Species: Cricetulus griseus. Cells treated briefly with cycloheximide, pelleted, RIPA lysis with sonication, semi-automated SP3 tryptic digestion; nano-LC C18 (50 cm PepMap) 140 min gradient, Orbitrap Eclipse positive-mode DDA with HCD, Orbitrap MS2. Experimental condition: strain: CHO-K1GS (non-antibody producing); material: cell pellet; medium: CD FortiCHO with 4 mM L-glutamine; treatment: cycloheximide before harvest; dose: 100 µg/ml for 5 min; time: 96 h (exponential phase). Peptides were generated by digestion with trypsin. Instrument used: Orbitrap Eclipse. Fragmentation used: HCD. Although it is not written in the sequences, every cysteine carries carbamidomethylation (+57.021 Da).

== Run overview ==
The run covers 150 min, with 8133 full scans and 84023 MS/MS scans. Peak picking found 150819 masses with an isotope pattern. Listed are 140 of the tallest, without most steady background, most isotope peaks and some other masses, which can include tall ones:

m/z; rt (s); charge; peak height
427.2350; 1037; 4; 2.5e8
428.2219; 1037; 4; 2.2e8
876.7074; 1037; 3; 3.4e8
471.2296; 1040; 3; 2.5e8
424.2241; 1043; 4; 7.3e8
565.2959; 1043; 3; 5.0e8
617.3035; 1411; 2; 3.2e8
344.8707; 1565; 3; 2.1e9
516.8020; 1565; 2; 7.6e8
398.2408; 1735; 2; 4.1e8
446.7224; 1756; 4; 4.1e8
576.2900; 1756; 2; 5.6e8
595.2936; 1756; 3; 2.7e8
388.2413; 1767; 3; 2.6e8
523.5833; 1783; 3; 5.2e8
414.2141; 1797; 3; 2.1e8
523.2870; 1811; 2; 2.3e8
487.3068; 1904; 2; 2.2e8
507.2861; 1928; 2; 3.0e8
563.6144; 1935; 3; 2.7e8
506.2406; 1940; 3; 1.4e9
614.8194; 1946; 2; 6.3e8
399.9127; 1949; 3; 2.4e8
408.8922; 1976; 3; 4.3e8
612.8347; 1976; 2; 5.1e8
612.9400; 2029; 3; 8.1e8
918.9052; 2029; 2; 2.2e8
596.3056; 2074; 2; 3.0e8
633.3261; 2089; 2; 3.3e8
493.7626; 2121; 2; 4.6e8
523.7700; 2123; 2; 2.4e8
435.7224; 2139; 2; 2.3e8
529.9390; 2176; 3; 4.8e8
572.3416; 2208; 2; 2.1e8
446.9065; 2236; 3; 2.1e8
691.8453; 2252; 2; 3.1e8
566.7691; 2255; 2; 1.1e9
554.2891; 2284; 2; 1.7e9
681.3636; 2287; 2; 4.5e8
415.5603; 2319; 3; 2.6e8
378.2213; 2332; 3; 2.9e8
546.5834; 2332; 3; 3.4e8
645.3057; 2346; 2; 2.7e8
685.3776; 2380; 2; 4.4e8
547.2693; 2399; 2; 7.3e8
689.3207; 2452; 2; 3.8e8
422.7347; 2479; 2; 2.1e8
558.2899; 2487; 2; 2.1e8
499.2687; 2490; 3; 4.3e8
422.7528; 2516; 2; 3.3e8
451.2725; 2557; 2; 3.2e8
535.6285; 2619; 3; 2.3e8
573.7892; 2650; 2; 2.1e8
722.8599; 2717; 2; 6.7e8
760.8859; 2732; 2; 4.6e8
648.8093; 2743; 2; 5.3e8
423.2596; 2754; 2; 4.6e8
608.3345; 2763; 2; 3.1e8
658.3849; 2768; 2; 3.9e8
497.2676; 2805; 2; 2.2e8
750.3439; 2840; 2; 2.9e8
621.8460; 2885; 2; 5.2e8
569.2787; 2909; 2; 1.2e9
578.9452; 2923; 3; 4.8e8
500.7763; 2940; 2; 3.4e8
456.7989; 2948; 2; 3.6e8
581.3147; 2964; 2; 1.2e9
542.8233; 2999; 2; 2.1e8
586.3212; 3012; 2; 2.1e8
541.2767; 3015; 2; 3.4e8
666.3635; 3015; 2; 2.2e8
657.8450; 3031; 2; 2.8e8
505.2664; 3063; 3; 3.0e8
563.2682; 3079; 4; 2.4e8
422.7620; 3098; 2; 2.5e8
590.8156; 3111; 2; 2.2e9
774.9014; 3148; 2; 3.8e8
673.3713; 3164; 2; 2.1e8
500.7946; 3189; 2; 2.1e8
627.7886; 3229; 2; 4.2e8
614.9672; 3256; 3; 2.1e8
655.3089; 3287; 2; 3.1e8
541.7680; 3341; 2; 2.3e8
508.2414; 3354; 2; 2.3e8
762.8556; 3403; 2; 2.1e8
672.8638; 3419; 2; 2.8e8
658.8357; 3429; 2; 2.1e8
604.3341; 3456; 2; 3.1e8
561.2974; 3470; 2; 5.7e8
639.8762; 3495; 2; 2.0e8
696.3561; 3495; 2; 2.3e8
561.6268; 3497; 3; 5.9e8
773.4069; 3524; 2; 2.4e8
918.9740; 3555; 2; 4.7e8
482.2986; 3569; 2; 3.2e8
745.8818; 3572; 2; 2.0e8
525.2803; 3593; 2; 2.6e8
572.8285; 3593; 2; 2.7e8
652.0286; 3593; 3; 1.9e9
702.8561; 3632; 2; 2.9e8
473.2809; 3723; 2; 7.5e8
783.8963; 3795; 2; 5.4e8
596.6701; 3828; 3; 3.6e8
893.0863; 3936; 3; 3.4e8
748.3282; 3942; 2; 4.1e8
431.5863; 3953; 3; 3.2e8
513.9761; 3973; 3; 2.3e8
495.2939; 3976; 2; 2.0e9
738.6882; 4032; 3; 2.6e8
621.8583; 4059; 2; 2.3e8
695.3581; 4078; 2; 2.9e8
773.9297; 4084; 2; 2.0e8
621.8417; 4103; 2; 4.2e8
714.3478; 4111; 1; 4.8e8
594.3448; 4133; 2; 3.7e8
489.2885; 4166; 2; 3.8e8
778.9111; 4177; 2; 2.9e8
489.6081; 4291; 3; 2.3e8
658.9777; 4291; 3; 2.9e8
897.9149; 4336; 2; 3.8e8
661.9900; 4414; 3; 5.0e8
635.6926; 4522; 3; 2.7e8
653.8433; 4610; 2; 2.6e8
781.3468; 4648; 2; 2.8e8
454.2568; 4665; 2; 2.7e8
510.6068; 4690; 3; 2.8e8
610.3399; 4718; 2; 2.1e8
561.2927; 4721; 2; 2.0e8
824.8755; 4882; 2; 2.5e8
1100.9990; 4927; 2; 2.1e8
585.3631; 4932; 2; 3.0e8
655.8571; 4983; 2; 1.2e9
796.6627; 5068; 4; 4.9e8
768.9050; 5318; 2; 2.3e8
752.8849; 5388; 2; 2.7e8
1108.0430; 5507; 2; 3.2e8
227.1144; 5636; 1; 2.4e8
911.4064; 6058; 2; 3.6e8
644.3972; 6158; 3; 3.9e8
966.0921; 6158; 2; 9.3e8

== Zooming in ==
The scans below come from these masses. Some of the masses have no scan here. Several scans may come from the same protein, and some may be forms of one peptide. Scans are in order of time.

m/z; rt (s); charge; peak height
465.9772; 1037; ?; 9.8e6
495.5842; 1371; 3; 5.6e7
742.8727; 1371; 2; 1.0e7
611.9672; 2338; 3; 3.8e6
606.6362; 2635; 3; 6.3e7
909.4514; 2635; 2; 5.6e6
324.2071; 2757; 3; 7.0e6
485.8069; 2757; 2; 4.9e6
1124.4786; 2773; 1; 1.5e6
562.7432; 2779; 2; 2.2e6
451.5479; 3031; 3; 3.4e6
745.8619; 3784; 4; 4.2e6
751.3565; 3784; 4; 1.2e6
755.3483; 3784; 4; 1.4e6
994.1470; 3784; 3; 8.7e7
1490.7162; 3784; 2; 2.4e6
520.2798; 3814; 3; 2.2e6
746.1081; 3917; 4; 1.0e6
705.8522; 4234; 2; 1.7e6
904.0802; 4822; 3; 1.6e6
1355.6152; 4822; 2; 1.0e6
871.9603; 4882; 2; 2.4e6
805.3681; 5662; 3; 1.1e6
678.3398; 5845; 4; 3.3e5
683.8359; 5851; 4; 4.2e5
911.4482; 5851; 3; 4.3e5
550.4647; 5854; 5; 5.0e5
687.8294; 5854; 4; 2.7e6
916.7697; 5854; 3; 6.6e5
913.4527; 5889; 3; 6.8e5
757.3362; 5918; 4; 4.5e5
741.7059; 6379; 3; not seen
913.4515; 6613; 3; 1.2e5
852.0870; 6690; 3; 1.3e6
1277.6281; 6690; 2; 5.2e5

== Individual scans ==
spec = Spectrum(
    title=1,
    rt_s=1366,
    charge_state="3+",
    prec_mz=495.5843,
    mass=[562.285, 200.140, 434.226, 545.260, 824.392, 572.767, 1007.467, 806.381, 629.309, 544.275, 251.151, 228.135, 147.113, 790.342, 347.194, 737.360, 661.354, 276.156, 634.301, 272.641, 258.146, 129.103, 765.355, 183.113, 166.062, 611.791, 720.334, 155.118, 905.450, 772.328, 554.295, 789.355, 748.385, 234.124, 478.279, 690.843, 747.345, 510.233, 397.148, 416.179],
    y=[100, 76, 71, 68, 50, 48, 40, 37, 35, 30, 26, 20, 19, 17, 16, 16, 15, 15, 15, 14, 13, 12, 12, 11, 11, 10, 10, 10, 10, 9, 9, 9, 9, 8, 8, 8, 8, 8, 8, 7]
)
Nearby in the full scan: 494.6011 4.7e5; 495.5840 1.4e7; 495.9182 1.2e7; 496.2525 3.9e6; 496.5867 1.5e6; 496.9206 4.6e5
Peptide: NIIHGSDSVQSAEK (prob. 0.99)
Annotation: 562.29 (y5) | 200.14 (a2) | 434.23 (y4) | 545.26 (y5-NH3) | 824.39 (b8) | 572.77 (y11++) | 1007.47 (y10) | 806.38 (b8-H2O) | 629.31 (y12++) | 544.28 (y5-H2O) | 251.15 (internal IH) | 228.14 (b2) | 147.11 (y1) | 347.19 (y3) | 737.36 (b7) | 661.35 (y6) | 276.16 (y2) | 272.64 (y5-H2O++) | 258.15 (y2-H2O) | 129.10 (y1-H2O) | 720.33 (b7-NH3) | 905.45 (b9-H2O) | 748.39 (y7) | 478.28 (b4) | 397.15 (internal HGSD) | 416.18 (internal QSAE)

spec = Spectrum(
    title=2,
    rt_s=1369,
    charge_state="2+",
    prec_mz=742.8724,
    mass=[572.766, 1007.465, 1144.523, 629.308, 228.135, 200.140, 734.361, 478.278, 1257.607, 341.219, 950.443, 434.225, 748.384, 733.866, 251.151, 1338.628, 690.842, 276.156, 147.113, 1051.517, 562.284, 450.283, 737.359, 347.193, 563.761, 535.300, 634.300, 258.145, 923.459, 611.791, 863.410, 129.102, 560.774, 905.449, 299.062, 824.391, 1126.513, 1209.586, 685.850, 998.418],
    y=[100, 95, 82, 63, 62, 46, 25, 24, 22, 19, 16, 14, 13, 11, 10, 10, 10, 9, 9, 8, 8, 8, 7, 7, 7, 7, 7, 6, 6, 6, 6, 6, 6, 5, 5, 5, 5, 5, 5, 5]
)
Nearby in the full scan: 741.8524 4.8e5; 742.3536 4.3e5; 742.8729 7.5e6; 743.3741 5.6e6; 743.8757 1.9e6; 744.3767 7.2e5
The same neutral mass as scan 1, in a different charge state and at about the same time. Shared peaks include scan 1's y2, y3, y4, y5, y7, y10, y11++ and y12++.
Peptide: NIIHGSDSVQSAEK (prob. 0.99)
Annotation: 572.77 (y11++) | 1007.47 (y10) | 1144.52 (y11) | 629.31 (y12++) | 228.14 (b2) | 200.14 (a2) | 734.36 (precursor-NH3++) | 478.28 (b4) | 1257.61 (y12) | 341.22 (b3) | 950.44 (y9) | 434.23 (y4) | 748.38 (y7) | 733.87 (precursor-H2O++) | 251.15 (internal IH) | 1338.63 (b13) | 276.16 (y2) | 147.11 (y1) | 1051.52 (b10) | 562.28 (y5) | 450.28 (a4) | 737.36 (b7) | 347.19 (y3) | 563.76 (y11-H2O++) | 535.30 (b5) | 258.15 (y2-H2O) | 923.46 (b9) | 863.41 (y8) | 129.10 (y1-H2O) | 560.77 (b11-H2O++) | 905.45 (b9-H2O) | 824.39 (b8) | 1126.51 (y11-H2O) | 1209.59 (b12) | 685.85 (y13++)

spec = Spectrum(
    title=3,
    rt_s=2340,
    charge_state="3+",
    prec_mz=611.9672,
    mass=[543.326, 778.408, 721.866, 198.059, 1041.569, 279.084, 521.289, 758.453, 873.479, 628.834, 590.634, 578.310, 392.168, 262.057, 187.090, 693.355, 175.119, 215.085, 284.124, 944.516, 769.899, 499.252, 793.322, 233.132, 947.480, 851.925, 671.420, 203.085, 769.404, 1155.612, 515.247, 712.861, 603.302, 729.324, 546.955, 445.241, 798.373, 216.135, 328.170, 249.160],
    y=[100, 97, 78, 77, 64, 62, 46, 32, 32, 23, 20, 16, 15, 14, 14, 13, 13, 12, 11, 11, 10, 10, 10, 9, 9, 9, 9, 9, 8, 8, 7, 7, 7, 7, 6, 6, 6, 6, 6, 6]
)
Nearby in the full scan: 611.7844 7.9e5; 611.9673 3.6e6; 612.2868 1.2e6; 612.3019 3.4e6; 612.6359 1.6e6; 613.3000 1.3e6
Peptide: MM[Oxidation]LGETNPADSKPGTIR (prob. 0.95); else M[Oxidation]MLGETNPADSKPGTIR (prob. 0.05)
The fragments leave the site open.
Annotation, assuming the first: 543.33 (y5) | 778.41 (y15++) | 721.87 (y14++) | 1041.57 (y10) | 279.08 (b2) | 521.29 (y10++) | 758.45 (y7) | 873.48 (y8) | 628.83 (y12++) | 590.63 (precursor-CH4SO+++) | 578.31 (y11++) | 392.17 (b3) | 693.36 (y13++) | 175.12 (y1) | 215.09 (b2-CH4SO) | 284.12 (internal PAD) | 944.52 (y9) | 769.90 (y15-NH3++) | 499.25 (internal PADSK) | 793.32 (b7) | 851.93 (y16++) | 671.42 (y6) | 769.40 (y15-H2O++) | 1155.61 (y11) | 712.86 (y14-H2O++) | 729.32 (b7-CH4SO) | 216.14 (internal SK) | 328.17 (b3-CH4SO)

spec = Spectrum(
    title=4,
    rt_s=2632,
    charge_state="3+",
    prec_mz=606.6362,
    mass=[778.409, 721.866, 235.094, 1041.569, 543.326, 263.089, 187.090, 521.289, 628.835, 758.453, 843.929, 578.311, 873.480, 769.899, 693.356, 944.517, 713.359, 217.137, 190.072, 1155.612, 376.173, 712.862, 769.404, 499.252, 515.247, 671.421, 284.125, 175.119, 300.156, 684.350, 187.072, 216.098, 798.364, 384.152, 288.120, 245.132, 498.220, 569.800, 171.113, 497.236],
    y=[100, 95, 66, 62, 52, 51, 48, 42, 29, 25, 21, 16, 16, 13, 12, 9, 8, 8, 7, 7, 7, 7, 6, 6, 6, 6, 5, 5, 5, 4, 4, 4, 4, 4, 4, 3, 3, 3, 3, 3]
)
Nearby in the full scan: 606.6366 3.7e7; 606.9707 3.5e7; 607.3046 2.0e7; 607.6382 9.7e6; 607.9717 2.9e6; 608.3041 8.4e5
Against scan 3, the neutral mass is about 15.99 Da lighter. Recurring here: scan 3's y10, y10++, y11, y11++, y12++, y13++, y14++ and y15++. Shifted by that mass, divided by the ion's charge: scan 3's b2 to 263.09, b3 to 376.17, y16++ to 843.93.
Peptide: MMLGETNPADSKPGTIR (prob. 0.99)
Annotation: 778.41 (y15++) | 721.87 (y14++) | 235.09 (a2) | 1041.57 (y10) | 543.33 (y5) | 263.09 (b2) | 521.29 (y10++) | 628.84 (y12++) | 758.45 (y7) | 843.93 (y16++) | 578.31 (y11++) | 873.48 (y8) | 769.90 (y15-NH3++) | 693.36 (y13++) | 944.52 (y9) | 713.36 (y14-NH3++) | 217.14 (internal ML-CO) | 1155.61 (y11) | 376.17 (b3) | 712.86 (y14-H2O++) | 769.40 (y15-H2O++) | 499.25 (internal PADSK) | 671.42 (y6) | 284.13 (internal PAD) | 175.12 (y1) | 300.16 (internal LGE) | 684.35 (y13-H2O++) | 187.07 (internal GE) | 216.10 (internal TN) | 288.12 (internal GET) | 245.13 (internal ML) | 569.80 (y11-NH3++) | 171.11 (internal LG)

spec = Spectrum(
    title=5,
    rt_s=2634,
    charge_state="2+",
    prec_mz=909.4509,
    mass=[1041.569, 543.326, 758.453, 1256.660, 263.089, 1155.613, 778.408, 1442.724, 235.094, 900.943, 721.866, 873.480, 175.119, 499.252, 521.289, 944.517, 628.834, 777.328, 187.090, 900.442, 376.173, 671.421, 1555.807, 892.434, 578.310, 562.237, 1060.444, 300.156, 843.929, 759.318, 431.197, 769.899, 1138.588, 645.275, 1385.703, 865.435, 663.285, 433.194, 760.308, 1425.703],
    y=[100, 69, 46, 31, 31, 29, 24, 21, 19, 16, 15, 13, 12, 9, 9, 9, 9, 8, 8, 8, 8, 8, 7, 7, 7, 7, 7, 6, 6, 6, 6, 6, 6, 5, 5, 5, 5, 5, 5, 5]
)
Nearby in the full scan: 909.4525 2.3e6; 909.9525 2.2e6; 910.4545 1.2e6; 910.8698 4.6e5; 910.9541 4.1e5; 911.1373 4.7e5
The same neutral mass as scan 4, at another charge and at about the same time. Recurring here: scan 4's y10, y10++, y11, y11++, y12++, y14++, y15++ and y16++.
Peptide: MMLGETNPADSKPGTIR (prob. 0.99)
Annotation: 1041.57 (y10) | 543.33 (y5) | 758.45 (y7) | 1256.66 (y12) | 263.09 (b2) | 1155.61 (y11) | 778.41 (y15++) | 1442.72 (y14) | 235.09 (a2) | 900.94 (precursor-NH3++) | 721.87 (y14++) | 873.48 (y8) | 175.12 (y1) | 499.25 (internal PADSK) | 521.29 (y10++) | 944.52 (y9) | 628.83 (y12++) | 777.33 (b7) | 900.44 (precursor-H2O++) | 376.17 (b3) | 671.42 (y6) | 1555.81 (y15) | 578.31 (y11++) | 562.24 (b5) | 1060.44 (b10) | 300.16 (internal LGE) | 843.93 (y16++) | 759.32 (b7-H2O) | 431.20 (internal MLGE) | 769.90 (y15-NH3++) | 1138.59 (y11-NH3) | 645.28 (b6-H2O) | 1385.70 (y13) | 663.29 (b6) | 433.19 (b4) | 760.31 (b7-NH3) | 1425.70 (y14-NH3)

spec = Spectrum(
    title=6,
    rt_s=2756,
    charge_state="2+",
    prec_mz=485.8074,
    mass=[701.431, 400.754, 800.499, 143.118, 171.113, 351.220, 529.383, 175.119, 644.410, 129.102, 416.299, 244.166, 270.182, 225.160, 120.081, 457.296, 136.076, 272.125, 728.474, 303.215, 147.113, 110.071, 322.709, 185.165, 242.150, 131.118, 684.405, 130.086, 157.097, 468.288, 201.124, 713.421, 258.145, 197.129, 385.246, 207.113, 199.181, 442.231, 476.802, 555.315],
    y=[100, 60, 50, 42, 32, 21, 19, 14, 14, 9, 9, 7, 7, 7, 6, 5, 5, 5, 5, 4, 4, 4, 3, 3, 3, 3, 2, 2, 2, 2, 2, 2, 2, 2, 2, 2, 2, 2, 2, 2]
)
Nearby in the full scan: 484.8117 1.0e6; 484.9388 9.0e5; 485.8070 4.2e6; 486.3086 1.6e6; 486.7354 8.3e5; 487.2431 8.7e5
Peptide: GLVGDIIKR (prob. 0.99)
Annotation: 701.43 (y6) | 400.75 (y7++) | 800.50 (y7) | 143.12 (a2) | 171.11 (b2) | 351.22 (y6++) | 529.38 (y4) | 175.12 (y1) | 644.41 (y5) | 129.10 (internal VG-CO) | 416.30 (y3) | 270.18 (b3) | 457.30 (y8++) | 272.13 (internal VGD) | 303.22 (y2) | 322.71 (y5++) | 684.41 (y6-NH3) | 157.10 (internal VG) | 442.23 (b5) | 476.80 (precursor-H2O++) | 555.32 (b6)

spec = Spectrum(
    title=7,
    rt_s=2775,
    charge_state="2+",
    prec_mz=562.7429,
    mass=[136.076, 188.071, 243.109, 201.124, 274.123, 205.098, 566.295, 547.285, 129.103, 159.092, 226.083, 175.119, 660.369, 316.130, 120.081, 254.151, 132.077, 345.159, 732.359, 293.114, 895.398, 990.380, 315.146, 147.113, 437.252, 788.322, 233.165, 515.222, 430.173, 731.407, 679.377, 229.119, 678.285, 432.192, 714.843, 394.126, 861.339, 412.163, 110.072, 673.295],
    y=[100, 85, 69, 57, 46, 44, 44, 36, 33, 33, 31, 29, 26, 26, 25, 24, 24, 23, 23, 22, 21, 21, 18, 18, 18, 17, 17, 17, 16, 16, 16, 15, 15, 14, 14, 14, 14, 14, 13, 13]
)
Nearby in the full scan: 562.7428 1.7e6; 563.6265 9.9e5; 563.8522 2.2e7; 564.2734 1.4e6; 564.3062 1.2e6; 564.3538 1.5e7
Peptide: NQSQGYNQW (prob. 0.99)
Annotation: 136.08 (immonium Y) | 243.11 (b2) | 205.10 (y1) | 159.09 (immonium W) | 226.08 (b2-NH3) | 316.13 (y2-NH3) | 315.15 (y2-H2O) | 515.22 (b5) | 430.17 (y3-NH3) | 678.29 (b6)

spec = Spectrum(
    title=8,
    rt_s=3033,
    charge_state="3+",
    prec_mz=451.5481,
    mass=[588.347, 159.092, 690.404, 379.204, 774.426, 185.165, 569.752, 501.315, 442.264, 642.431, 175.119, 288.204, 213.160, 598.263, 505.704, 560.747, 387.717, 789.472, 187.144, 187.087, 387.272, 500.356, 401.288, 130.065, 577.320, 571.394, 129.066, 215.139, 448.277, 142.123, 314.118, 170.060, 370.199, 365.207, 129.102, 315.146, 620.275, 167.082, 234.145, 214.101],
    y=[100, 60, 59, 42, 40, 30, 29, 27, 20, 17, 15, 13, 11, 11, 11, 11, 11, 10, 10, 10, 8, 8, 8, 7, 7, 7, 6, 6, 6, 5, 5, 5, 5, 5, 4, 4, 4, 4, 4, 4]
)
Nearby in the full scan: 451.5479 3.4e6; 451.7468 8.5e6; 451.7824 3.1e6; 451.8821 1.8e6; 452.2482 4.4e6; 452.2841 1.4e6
Peptide: LTPEEEEILNK with a calcium ion in place of two protons (+37.947 Da); the site is not settled (prob. 0.25); else other (prob. 0.75)
Annotation: 569.75 (y9++) | 560.75 (y9-H2O++) | 187.14 (a2) | 215.14 (b2) | 129.10 (y1-H2O) | 620.28 (y10++)

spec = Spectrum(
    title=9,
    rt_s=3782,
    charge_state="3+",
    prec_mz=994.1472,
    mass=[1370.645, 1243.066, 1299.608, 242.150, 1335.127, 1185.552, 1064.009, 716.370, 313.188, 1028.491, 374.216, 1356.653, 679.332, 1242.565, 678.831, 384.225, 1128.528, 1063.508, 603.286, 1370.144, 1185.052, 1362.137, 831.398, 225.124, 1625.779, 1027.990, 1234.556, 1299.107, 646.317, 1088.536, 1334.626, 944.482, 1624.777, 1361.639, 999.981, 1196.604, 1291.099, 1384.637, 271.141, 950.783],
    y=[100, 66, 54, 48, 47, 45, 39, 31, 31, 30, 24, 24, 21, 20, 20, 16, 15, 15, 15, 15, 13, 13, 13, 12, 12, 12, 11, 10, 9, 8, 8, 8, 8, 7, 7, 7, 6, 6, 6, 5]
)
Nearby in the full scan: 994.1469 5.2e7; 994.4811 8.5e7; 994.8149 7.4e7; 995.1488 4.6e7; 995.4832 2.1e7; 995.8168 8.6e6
Peptide: LQAALDNEAGGRPAMEPGNGSLDLGGDAAGR (prob. 0.99)
Annotation: 242.15 (b2) | 1185.55 (y13-NH3) | 1064.01 (y23++ isotope) | 716.37 (y8) | 313.19 (b3) | 374.22 (y4) | 1356.65 (y15) | 679.33 (y15++ isotope) | 1242.57 (y26++) | 678.83 (y15++) | 384.23 (b4) | 1063.51 (y23++) | 603.29 (y7) | 1370.14 (y29++) | 1185.05 (y25++) | 1362.14 (y29-NH3++ isotope) | 831.40 (y9) | 225.12 (b2-NH3) | 1625.78 (b16 isotope) | 1027.99 (y22++) | 1299.11 (y27++) | 1088.54 (y12) | 1334.63 (y28++) | 944.48 (y10) | 1624.78 (b16) | 1361.64 (y29-NH3++) | 1196.60 (b12) | 271.14 (internal QAA)

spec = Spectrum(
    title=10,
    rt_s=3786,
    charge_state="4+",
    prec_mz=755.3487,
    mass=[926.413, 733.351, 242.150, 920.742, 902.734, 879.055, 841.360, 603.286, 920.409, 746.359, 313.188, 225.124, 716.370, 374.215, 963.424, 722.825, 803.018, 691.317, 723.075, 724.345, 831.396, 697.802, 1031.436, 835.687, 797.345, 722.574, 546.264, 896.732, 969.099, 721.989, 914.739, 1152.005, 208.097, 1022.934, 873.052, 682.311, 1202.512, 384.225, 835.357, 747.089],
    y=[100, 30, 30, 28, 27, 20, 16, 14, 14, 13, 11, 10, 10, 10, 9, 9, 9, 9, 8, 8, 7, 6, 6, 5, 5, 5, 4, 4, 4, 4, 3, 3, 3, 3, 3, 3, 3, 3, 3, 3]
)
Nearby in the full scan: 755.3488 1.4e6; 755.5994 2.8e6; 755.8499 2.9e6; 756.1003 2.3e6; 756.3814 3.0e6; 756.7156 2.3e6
Peptide: LQAALDNEAGGRPAMEPGNGSLDLGGDAAGR, carrying a calcium ion in place of two protons (+37.947 Da) at an undetermined site (prob. 0.40); else other (prob. 0.60)
Annotation: 926.41 (y29+++) | 242.15 (b2) | 902.73 (y28+++) | 879.06 (y27+++) | 841.36 (y26+++) | 603.29 (y7) | 313.19 (b3) | 225.12 (b2-NH3) | 716.37 (y8) | 374.22 (y4) | 803.02 (y25+++) | 831.40 (y9) | 546.26 (y6) | 969.10 (y30+++) | 721.99 (y23+++) | 1152.01 (b23++) | 384.23 (b4)

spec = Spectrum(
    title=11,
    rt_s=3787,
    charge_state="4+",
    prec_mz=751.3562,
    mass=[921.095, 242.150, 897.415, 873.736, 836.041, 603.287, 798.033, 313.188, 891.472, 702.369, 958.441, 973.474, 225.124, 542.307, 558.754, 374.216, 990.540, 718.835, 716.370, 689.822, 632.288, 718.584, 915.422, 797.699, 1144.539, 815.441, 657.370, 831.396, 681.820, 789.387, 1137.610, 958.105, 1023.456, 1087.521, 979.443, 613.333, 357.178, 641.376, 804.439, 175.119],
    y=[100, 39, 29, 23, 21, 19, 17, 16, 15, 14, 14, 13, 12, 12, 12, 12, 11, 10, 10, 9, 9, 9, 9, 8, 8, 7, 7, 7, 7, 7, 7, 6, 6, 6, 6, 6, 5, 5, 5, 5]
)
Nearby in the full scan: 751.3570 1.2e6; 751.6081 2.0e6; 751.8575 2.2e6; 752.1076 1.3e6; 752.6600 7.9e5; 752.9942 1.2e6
Peptide: LQAALDNEAGGRPAMEPGNGSLDLGGDAAGR with a sodium ion in place of a proton (+21.982 Da) (unlocalised) (prob. 0.40); else other (prob. 0.60)
Annotation: 921.10 (y29+++) | 242.15 (b2) | 897.42 (y28+++) | 873.74 (y27+++) | 836.04 (y26+++) | 603.29 (y7) | 798.03 (y25+++ isotope) | 313.19 (b3) | 225.12 (b2-NH3) | 374.22 (y4) | 716.37 (y8) | 797.70 (y25+++) | 831.40 (y9) | 175.12 (y1)

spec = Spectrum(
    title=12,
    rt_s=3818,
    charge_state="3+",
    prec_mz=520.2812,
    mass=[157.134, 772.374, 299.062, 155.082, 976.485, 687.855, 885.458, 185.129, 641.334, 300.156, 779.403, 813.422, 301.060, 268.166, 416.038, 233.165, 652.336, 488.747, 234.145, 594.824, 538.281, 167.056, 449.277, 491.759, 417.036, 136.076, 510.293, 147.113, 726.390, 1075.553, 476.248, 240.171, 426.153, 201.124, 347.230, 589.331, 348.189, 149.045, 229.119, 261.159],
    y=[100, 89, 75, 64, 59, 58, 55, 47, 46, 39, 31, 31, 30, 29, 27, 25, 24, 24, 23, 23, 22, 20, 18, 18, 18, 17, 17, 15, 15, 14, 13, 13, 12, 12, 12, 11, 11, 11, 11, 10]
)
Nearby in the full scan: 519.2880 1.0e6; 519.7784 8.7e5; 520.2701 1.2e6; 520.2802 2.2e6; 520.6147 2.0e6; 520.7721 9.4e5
Peptide: ALADLVYSHIQSNK (prob. 0.99)
Annotation: 157.13 (a2) | 976.49 (y8) | 687.86 (y12++) | 185.13 (b2) | 641.33 (b12-NH3++) | 300.16 (internal LAD) | 813.42 (y7) | 652.34 (y11++) | 488.75 (y8++) | 594.82 (y10++) | 538.28 (y9++) | 136.08 (immonium Y) | 147.11 (y1) | 726.39 (y6) | 1075.55 (y9) | 476.25 (y4) | 201.12 (internal DL-CO) | 589.33 (y5) | 348.19 (y3) | 229.12 (internal DL) | 261.16 (y2)
Probable second peptide in the scan: GPLMMYISK (2+), giving 155.08 (b2) | 234.15 (y2) | 268.17 (b3) | 347.23 (y3) | 510.29 (y4) | 772.37 (y6) | 885.46 (y7)

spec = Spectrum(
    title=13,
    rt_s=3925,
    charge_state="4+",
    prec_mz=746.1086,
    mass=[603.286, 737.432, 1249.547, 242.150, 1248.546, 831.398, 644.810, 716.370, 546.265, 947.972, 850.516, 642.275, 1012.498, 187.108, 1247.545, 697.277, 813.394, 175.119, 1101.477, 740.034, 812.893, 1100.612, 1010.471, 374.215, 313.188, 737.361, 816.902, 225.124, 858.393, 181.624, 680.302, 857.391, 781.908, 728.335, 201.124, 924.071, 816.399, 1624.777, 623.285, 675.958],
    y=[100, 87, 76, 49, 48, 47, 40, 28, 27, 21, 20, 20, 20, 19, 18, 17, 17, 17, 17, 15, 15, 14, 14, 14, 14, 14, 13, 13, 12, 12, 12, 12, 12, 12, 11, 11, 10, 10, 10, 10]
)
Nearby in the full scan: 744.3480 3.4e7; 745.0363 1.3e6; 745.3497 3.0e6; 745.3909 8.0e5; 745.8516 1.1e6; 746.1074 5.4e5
Compared with scan 9, the neutral mass is about 0.99 Da heavier. The peaks in common include that scan's b2, b3, b16, y4, y7, y8 and y9.
Peptide: LQAALDNEAGGRPAMEPGN[Deamidated]GSLDLGGDAAGR (prob. 0.80); else other (prob. 0.20)
Annotation: 603.29 (y7) | 242.15 (b2) | 831.40 (y9) | 716.37 (y8) | 546.27 (y6) | 813.39 (y9-H2O) | 175.12 (y1) | 812.89 (b16++) | 1010.47 (b21-H2O++) | 374.22 (y4) | 313.19 (b3) | 225.12 (b2-NH3) | 1624.78 (b16)

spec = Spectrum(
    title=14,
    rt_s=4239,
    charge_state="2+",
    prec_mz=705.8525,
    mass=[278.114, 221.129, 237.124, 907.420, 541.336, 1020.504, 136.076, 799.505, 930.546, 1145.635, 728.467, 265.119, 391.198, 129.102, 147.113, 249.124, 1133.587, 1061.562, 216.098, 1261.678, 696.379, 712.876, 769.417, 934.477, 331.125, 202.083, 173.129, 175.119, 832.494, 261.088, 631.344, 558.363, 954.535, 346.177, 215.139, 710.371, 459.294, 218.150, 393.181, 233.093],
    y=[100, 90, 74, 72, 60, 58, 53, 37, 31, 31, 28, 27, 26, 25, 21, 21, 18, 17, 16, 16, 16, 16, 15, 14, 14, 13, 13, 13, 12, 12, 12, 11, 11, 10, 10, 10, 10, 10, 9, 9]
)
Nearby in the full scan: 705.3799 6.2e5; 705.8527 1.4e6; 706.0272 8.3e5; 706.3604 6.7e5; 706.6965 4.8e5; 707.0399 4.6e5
Peptide: YNILGT[Formyl]NTIMDK (prob. 0.20); else YNILGTNT[Formyl]IMDK (prob. 0.20); else other (prob. 0.60)
The fragments leave the site open.
Annotation, assuming the first: 278.11 (b2) | 907.42 (y8) | 1020.50 (y9) | 136.08 (immonium Y) | 391.20 (b3) | 129.10 (y1-H2O) | 147.11 (y1) | 1133.59 (y10) | 261.09 (b2-NH3) | 393.18 (y3)

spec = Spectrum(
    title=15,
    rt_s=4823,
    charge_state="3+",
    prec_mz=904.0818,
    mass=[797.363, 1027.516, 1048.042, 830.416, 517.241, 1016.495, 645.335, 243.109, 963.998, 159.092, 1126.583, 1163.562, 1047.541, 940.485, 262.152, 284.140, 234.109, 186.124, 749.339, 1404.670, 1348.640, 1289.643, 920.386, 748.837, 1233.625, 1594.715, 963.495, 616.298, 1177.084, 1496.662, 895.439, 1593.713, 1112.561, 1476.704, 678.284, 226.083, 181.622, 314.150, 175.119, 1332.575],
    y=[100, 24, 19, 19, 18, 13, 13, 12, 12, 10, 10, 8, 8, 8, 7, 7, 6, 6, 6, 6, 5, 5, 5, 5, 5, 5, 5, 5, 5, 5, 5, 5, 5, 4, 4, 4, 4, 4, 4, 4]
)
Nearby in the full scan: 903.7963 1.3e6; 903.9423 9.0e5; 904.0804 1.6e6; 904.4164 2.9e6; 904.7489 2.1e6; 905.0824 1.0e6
Peptide: NQSQGYNQWQQGQFWGQKPWSQ (prob. 0.99)
Annotation: 830.42 (y7) | 517.24 (y4) | 1016.50 (y8) | 645.34 (y5) | 243.11 (b2) | 159.09 (immonium W) | 1163.56 (y9) | 234.11 (y2) | 1348.64 (y11) | 920.39 (b8) | 1476.70 (y12) | 678.28 (b6) | 226.08 (b2-NH3)

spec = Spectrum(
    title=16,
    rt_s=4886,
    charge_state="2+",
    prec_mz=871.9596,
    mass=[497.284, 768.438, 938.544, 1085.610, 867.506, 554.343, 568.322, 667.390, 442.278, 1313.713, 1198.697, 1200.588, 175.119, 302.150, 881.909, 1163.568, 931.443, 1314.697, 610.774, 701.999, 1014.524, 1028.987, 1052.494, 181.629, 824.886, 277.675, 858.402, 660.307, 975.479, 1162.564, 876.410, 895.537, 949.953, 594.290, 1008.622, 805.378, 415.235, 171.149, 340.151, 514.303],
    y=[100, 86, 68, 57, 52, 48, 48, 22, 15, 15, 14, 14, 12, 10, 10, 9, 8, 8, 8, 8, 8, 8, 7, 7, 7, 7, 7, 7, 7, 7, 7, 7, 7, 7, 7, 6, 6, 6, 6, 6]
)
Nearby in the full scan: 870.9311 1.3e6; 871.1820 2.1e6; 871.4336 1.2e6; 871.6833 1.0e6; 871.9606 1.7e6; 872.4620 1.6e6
Peptide: SSGPTS[Formyl]LFAVTVAPPGAR (prob. 0.85); else other (prob. 0.15)
Annotation: 497.28 (y5) | 768.44 (y8) | 938.54 (y10) | 1085.61 (y11) | 867.51 (y9) | 568.32 (y6) | 667.39 (y7) | 1313.71 (y13) | 1198.70 (y12) | 175.12 (y1) | 858.40 (b9-H2O) | 975.48 (b10) | 876.41 (b9) | 805.38 (b8)

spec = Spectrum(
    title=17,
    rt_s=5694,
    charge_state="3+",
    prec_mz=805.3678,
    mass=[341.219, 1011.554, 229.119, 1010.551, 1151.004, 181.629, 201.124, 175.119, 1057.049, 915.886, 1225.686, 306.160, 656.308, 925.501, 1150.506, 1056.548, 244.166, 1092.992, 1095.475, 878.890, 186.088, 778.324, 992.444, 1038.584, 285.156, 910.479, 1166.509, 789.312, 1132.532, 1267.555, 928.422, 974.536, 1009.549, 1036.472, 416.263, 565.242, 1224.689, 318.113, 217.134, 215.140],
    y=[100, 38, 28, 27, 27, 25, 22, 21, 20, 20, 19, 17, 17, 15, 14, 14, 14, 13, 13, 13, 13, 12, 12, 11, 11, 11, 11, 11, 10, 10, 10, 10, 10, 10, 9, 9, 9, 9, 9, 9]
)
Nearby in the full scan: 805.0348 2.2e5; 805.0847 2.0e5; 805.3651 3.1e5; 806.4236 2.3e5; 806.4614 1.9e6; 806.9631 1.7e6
Peptide: unassigned

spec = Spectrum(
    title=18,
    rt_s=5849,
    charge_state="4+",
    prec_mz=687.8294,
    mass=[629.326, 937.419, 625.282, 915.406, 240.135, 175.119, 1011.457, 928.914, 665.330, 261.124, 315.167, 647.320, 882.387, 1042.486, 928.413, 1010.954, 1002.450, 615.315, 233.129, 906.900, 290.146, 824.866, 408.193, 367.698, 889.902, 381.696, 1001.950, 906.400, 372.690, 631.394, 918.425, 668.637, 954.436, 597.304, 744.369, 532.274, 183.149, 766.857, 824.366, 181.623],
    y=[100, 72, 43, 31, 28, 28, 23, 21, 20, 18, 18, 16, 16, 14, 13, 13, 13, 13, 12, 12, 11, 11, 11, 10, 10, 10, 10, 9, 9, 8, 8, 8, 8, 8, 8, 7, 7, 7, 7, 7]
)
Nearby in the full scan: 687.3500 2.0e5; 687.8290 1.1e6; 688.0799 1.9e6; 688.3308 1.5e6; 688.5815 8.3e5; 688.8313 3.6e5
Peptide: EKPYFPIPEDYTFIQNVPLEDR plus a calcium ion in place of two protons (+37.947 Da), site not determined (prob. 0.40); else other (prob. 0.60)
Annotation: 629.33 (y5) | 937.42 (y15++) | 240.14 (b2-H2O) | 175.12 (y1) | 1011.46 (b16++ isotope) | 928.91 (y15-NH3++) | 665.33 (b5) | 261.12 (internal PY) | 315.17 (y5++) | 647.32 (b5-H2O) | 1042.49 (y17++) | 928.41 (y15-H2O++) | 1010.95 (b16++) | 1002.45 (b16-NH3++) | 233.13 (internal PY-CO) | 290.15 (y2) | 824.87 (y13++ isotope) | 408.19 (internal PYF) | 889.90 (b14++) | 381.70 (b6++) | 1001.95 (b16-H2O++) | 372.69 (b6-H2O++) | 744.37 (b6-H2O) | 532.27 (y4) | 824.37 (y13++)

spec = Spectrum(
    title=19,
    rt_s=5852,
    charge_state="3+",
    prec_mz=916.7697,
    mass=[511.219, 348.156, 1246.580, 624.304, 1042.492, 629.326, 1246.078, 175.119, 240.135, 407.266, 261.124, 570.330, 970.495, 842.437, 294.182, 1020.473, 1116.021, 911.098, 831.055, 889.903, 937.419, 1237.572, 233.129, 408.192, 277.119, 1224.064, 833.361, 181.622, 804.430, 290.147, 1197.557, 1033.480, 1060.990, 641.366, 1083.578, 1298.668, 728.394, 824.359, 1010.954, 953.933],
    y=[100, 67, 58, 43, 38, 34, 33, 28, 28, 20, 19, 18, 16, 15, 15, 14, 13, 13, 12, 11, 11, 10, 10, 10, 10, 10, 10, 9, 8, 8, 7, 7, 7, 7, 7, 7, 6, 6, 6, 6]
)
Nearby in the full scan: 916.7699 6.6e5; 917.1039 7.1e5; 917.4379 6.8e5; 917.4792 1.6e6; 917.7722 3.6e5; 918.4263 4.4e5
Peptide: EKPYFPIPEDYTFIQNVPLEDR, carrying a calcium ion in place of two protons (+37.947 Da) at an undetermined site (prob. 0.90)
Annotation: 1246.58 (y20++ isotope) | 1042.49 (y17++) | 629.33 (y5) | 1246.08 (y20++) | 175.12 (y1) | 240.14 (b2-H2O) | 261.12 (internal PY) | 970.50 (y8) | 842.44 (y7) | 1116.02 (y18++) | 911.10 (precursor-NH3+++) | 831.06 (y20+++) | 889.90 (b14++) | 937.42 (y15++) | 1237.57 (y20-NH3++) | 233.13 (internal PY-CO) | 408.19 (internal PYF) | 833.36 (b13++) | 290.15 (y2) | 1197.56 (y19++) | 1033.48 (y17-H2O++) | 1083.58 (y9) | 728.39 (y6) | 1010.95 (b16++) | 953.93 (b15++)

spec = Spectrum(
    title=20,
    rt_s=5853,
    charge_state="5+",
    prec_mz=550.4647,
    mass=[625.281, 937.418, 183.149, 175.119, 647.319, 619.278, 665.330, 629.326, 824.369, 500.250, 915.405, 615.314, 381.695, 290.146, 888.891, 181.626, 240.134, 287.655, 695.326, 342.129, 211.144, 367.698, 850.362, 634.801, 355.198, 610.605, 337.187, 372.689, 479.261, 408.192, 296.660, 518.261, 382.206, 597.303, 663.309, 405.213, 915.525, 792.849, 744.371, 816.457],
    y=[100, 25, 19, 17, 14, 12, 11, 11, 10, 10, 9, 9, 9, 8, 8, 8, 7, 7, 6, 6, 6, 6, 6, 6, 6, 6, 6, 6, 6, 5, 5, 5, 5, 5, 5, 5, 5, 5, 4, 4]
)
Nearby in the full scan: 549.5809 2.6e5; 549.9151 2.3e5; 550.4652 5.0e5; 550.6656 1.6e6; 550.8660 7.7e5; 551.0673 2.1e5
Peptide: EKPYFPIPEDYTFIQNVPLEDR, carrying a calcium ion in place of two protons (+37.947 Da) at an undetermined site (prob. 0.40); else other (prob. 0.60)
Annotation: 937.42 (y15++) | 175.12 (y1) | 647.32 (b5-H2O) | 665.33 (b5) | 824.37 (y13++) | 500.25 (b4-H2O) | 381.70 (b6++) | 290.15 (y2) | 888.89 (y14++) | 240.13 (b2-H2O) | 342.13 (internal PED) | 634.80 (y10++) | 355.20 (b3) | 337.19 (b3-H2O) | 372.69 (b6-H2O++) | 408.19 (internal PYF) | 518.26 (b4) | 744.37 (b6-H2O)

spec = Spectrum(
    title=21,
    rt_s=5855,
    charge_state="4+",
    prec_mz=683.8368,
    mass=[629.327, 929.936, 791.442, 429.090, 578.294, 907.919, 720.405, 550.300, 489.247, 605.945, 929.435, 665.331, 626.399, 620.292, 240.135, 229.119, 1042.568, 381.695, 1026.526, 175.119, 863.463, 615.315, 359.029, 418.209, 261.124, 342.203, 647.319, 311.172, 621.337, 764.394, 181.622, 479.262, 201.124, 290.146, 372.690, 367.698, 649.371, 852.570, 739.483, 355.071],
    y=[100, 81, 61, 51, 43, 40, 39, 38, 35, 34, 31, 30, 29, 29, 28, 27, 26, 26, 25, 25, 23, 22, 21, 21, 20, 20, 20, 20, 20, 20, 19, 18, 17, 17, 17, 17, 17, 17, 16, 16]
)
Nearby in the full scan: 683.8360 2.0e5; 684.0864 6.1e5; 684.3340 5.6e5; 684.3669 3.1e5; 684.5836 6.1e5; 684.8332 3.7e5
Peptide: EKPYFPIPEDYTFIQNVPLEDR, carrying a sodium ion in place of a proton (+21.982 Da) at an undetermined site (prob. 0.40); else other (prob. 0.60)
Annotation: 629.33 (y5) | 929.44 (y15++) | 665.33 (b5) | 240.14 (b2-H2O) | 381.70 (b6++) | 175.12 (y1) | 647.32 (b5-H2O) | 311.17 (internal NVP) | 290.15 (y2) | 372.69 (b6-H2O++)

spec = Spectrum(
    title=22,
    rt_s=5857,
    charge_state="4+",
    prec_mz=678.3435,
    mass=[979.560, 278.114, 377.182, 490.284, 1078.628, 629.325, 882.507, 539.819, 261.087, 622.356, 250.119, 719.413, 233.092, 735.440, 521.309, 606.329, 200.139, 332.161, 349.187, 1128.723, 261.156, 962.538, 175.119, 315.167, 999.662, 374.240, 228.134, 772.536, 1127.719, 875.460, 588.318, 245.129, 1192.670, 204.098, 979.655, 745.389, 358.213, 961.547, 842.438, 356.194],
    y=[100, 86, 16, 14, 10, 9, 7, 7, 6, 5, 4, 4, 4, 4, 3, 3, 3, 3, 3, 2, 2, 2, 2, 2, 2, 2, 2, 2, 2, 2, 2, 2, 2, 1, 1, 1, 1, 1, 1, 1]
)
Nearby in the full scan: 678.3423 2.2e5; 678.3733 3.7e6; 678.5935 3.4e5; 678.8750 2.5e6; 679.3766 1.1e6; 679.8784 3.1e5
Compared with scan 19, this peptide measures about 37.94 Da lighter. Recurring here: that scan's y1, y5 and y7.
Peptide: EKPYFPIPEDYTFIQNVPLEDR (prob. 0.60); else other (prob. 0.40)
Annotation: 629.33 (y5) | 175.12 (y1) | 315.17 (y5++) | 875.46 (b7) | 842.44 (y7)
Probable second peptide in the scan: YNVPFLTFINK (2+), giving 261.16 (y2) | 278.11 (b2) | 374.24 (y3) | 377.18 (b3) | 521.31 (y4) | 622.36 (y5) | 735.44 (y6) | 882.51 (y7) | 979.56 (y8) | 1078.63 (y9) | 1192.67 (y10)

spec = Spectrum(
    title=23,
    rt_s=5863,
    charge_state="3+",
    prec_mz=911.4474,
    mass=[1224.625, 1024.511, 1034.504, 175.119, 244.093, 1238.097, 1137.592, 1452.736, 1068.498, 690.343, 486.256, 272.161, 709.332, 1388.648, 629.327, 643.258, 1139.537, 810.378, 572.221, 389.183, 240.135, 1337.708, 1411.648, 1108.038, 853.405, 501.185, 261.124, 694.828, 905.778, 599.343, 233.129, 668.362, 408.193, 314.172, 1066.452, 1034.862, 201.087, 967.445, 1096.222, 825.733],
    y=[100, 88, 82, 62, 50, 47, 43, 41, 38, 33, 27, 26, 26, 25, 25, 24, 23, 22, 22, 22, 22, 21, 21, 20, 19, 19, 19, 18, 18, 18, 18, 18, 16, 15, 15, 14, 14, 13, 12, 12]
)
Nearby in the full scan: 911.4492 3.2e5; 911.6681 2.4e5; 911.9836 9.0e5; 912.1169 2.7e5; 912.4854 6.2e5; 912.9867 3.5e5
Peptide: EKPYFPIPEDYTFIQNVPLEDR + a sodium ion in place of a proton (+21.982 Da) (site open) (prob. 0.40); else other (prob. 0.60)
Annotation: 1034.50 (y17++) | 175.12 (y1) | 1238.10 (y20++) | 629.33 (y5) | 240.14 (b2-H2O) | 1108.04 (y18++) | 905.78 (precursor-NH3+++) | 408.19 (internal PYF) | 825.73 (y20+++)

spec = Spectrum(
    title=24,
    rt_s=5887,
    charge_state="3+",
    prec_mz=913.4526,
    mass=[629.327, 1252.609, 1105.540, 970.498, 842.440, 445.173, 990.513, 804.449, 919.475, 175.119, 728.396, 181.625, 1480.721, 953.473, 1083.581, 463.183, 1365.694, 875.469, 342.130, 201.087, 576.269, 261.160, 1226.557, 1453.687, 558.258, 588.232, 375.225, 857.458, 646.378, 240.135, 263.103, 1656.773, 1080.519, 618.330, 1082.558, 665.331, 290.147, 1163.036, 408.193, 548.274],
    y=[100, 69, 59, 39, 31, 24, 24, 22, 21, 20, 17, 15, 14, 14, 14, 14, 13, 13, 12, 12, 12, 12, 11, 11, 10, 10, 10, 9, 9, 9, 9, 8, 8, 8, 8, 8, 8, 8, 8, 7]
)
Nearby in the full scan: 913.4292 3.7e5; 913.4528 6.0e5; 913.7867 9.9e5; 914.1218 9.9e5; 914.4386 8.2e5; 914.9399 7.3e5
Peptide: EKPYFPIPEDYT[Formyl]FIQNVPLEDR (prob. 0.35); else other (prob. 0.65)
Annotation: 629.33 (y5) | 970.50 (y8) | 842.44 (y7) | 175.12 (y1) | 728.40 (y6) | 953.47 (y8-NH3) | 1083.58 (y9) | 875.47 (b7) | 342.13 (internal PED) | 857.46 (b7-H2O) | 240.14 (b2-H2O) | 618.33 (internal PYFPI) | 665.33 (b5) | 290.15 (y2) | 408.19 (internal PYF)

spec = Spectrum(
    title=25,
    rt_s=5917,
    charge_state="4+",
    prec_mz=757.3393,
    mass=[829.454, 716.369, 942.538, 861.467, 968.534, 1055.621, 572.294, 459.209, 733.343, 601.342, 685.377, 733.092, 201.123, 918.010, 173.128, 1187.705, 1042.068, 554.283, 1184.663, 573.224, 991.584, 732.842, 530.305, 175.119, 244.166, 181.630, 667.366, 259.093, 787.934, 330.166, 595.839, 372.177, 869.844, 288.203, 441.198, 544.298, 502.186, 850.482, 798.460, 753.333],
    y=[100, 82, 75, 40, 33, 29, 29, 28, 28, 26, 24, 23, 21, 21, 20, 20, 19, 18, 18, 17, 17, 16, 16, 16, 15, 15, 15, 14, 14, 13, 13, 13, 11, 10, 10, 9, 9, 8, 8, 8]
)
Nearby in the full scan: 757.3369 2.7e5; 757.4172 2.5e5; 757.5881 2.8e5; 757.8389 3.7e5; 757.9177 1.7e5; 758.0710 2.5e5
Peptide: unknown
Some peaks fit a peptide that may have been co-isolated: SLEELLLDANQLR (2+), giving 175.12 (y1) | 201.12 (b2) | 288.20 (y2) | 330.17 (b3) | 459.21 (b4) | 530.31 (y4) | 572.29 (b5) | 601.34 (y5) | 685.38 (b6) | 716.37 (y6) | 798.46 (b7) | 829.45 (y7) | 942.54 (y8) | 1055.62 (y9) | 1184.66 (y10)

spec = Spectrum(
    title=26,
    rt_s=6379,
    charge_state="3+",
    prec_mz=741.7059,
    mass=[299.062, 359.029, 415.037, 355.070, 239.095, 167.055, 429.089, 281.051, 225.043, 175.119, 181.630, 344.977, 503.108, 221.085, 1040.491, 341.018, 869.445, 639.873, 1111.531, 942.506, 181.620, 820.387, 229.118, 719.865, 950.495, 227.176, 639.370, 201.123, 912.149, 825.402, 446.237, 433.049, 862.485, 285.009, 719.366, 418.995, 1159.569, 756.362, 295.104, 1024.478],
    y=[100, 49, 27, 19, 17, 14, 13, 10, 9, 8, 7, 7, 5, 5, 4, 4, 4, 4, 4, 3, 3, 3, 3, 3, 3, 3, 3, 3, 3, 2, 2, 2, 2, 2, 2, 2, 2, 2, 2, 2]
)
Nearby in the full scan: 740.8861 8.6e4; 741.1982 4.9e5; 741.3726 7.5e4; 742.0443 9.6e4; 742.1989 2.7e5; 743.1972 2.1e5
Peptide: no confident match

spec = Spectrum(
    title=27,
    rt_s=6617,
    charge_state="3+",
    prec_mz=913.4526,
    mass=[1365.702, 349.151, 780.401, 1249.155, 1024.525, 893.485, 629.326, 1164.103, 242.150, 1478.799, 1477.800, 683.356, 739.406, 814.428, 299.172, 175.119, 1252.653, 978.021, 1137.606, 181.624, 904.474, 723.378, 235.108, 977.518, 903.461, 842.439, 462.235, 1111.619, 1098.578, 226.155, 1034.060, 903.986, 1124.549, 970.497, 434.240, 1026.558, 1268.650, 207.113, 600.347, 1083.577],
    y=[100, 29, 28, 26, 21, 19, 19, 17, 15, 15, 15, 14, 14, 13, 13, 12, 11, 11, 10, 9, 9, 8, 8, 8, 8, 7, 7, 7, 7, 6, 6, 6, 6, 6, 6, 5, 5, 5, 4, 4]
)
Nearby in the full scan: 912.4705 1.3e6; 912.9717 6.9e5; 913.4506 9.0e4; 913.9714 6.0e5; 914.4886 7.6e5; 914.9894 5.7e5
Peptide: [Formyl]-EKPYFPIPEDYTFIQNVPLEDR (prob. 0.40); else other (prob. 0.60)
Annotation: 629.33 (y5) | 175.12 (y1) | 903.46 (b7) | 842.44 (y7) | 970.50 (y8) | 1083.58 (y9)

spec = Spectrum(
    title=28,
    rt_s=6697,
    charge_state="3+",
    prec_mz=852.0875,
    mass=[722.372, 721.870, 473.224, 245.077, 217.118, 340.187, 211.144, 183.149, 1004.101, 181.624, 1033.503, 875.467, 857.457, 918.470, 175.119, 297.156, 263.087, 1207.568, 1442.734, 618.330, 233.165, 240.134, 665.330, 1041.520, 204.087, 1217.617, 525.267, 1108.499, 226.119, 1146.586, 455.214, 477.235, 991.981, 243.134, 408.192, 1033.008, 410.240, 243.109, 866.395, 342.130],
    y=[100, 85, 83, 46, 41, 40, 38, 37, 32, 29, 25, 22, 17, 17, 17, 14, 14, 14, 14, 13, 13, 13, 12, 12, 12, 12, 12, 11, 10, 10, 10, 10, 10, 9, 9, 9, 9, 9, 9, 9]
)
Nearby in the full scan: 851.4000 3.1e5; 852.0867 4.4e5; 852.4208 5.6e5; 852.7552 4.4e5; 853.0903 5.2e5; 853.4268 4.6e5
Peptide: EKPYFPIPEDYTFIQNVPLED (prob. 0.90)
Annotation: 473.22 (y4) | 245.08 (y2-H2O) | 340.19 (internal IPE) | 875.47 (b7) | 857.46 (b7-H2O) | 263.09 (y2) | 618.33 (internal PYFPI) | 240.13 (b2-H2O) | 665.33 (b5) | 1041.52 (b17++) | 525.27 (internal YTFI) | 1146.59 (b19++) | 455.21 (y4-H2O) | 991.98 (b16++) | 408.19 (internal PYF) | 1033.01 (b17-NH3++) | 342.13 (internal PED)

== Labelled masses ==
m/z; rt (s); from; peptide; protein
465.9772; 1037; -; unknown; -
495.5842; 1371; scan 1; NIIHGSDSVQSAEK; Nucleoside diphosphate kinase (G3HBD3)
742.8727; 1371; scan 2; NIIHGSDSVQSAEK; Nucleoside diphosphate kinase (G3HBD3)
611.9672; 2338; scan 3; MM[Oxidation]LGETNPADSKPGTIR (site uncertain); Nucleoside diphosphate kinase (G3HBD3)
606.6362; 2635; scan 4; MMLGETNPADSKPGTIR; Nucleoside diphosphate kinase (G3HBD3)
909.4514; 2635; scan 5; MMLGETNPADSKPGTIR; Nucleoside diphosphate kinase (G3HBD3)
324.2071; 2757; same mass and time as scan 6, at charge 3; GLVGDIIKR; Nucleoside diphosphate kinase (G3HBD3)
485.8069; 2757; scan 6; GLVGDIIKR; Nucleoside diphosphate kinase (G3HBD3)
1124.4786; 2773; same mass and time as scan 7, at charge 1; NQSQGYNQW; Hnrnpu
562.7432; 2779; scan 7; NQSQGYNQW; Hnrnpu
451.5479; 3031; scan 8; LTPEEEEILNK plus a calcium ion in place of two protons (+37.947 Da), site not determined (only a guess); Rps8, if the peptide is right
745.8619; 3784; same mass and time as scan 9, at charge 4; LQAALDNEAGGRPAMEPGNGSLDLGGDAAGR; Hnrnpu
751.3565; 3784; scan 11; LQAALDNEAGGRPAMEPGNGSLDLGGDAAGR and a sodium ion in place of a proton (+21.982 Da), position not fixed by the fragments (only a guess); Hnrnpu, if the peptide is right
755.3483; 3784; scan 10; LQAALDNEAGGRPAMEPGNGSLDLGGDAAGR + a calcium ion in place of two protons (+37.947 Da) (site open) (only a guess); Hnrnpu, if the peptide is right
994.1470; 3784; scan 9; LQAALDNEAGGRPAMEPGNGSLDLGGDAAGR; Hnrnpu
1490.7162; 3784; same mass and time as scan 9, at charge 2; LQAALDNEAGGRPAMEPGNGSLDLGGDAAGR; Hnrnpu
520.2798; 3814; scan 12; ALADLVYSHIQSNK; Fech
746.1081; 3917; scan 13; LQAALDNEAGGRPAMEPGN[Deamidated]GSLDLGGDAAGR (uncertain); Hnrnpu, if the peptide is right
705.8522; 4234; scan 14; YNILGT[Formyl]NTIMDK (only a guess); Hnrnpu, if the peptide is right
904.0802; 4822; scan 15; NQSQGYNQWQQGQFWGQKPWSQ; Hnrnpu
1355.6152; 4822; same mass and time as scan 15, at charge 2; NQSQGYNQWQQGQFWGQKPWSQ; Hnrnpu
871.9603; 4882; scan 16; SSGPTS[Formyl]LFAVTVAPPGAR; Hnrnpu
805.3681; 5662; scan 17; unknown; -
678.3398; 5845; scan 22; EKPYFPIPEDYTFIQNVPLEDR (uncertain); Hnrnpu, if the peptide is right
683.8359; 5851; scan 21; EKPYFPIPEDYTFIQNVPLEDR plus a sodium ion in place of a proton (+21.982 Da), site not determined (only a guess); Hnrnpu, if the peptide is right
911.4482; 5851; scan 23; EKPYFPIPEDYTFIQNVPLEDR + a sodium ion in place of a proton (+21.982 Da) (site open) (only a guess); Hnrnpu, if the peptide is right
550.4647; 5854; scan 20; EKPYFPIPEDYTFIQNVPLEDR with a calcium ion in place of two protons (+37.947 Da); the site is not settled (only a guess); Hnrnpu, if the peptide is right
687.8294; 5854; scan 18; EKPYFPIPEDYTFIQNVPLEDR with a calcium ion in place of two protons (+37.947 Da); the site is not settled (only a guess); Hnrnpu, if the peptide is right
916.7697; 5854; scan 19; EKPYFPIPEDYTFIQNVPLEDR plus a calcium ion in place of two protons (+37.947 Da), site not determined; Hnrnpu
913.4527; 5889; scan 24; EKPYFPIPEDYT[Formyl]FIQNVPLEDR (only a guess); Hnrnpu, if the peptide is right
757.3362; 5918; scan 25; unknown; -
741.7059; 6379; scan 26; unknown; -
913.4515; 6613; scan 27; [Formyl]-EKPYFPIPEDYTFIQNVPLEDR (only a guess); Hnrnpu, if the peptide is right
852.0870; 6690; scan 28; EKPYFPIPEDYTFIQNVPLED; Hnrnpu
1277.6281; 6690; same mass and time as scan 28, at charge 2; EKPYFPIPEDYTFIQNVPLED; Hnrnpu

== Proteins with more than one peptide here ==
- Scans 1, 2, 3, 4, 5 and 6: 3 peptides of Nucleoside diphosphate kinase (LOC100765627, G3HBD3). These scans cover residues 19-27, 89-105 and 115-128 of its 152 residues.
- Scans 7, 9, 15, 16, 19 and 28: 6 peptides of Heterogeneous nuclear ribonucleoprotein U (Hnrnpu, A0A8C2MT42). These scans cover residues 38-68, 180-197, 454-475 and 787-808 of its 815 residues. Scans 10, 11, 13, 14, 18, 20, 21, 22, 23, 24 and 27 may belong here too.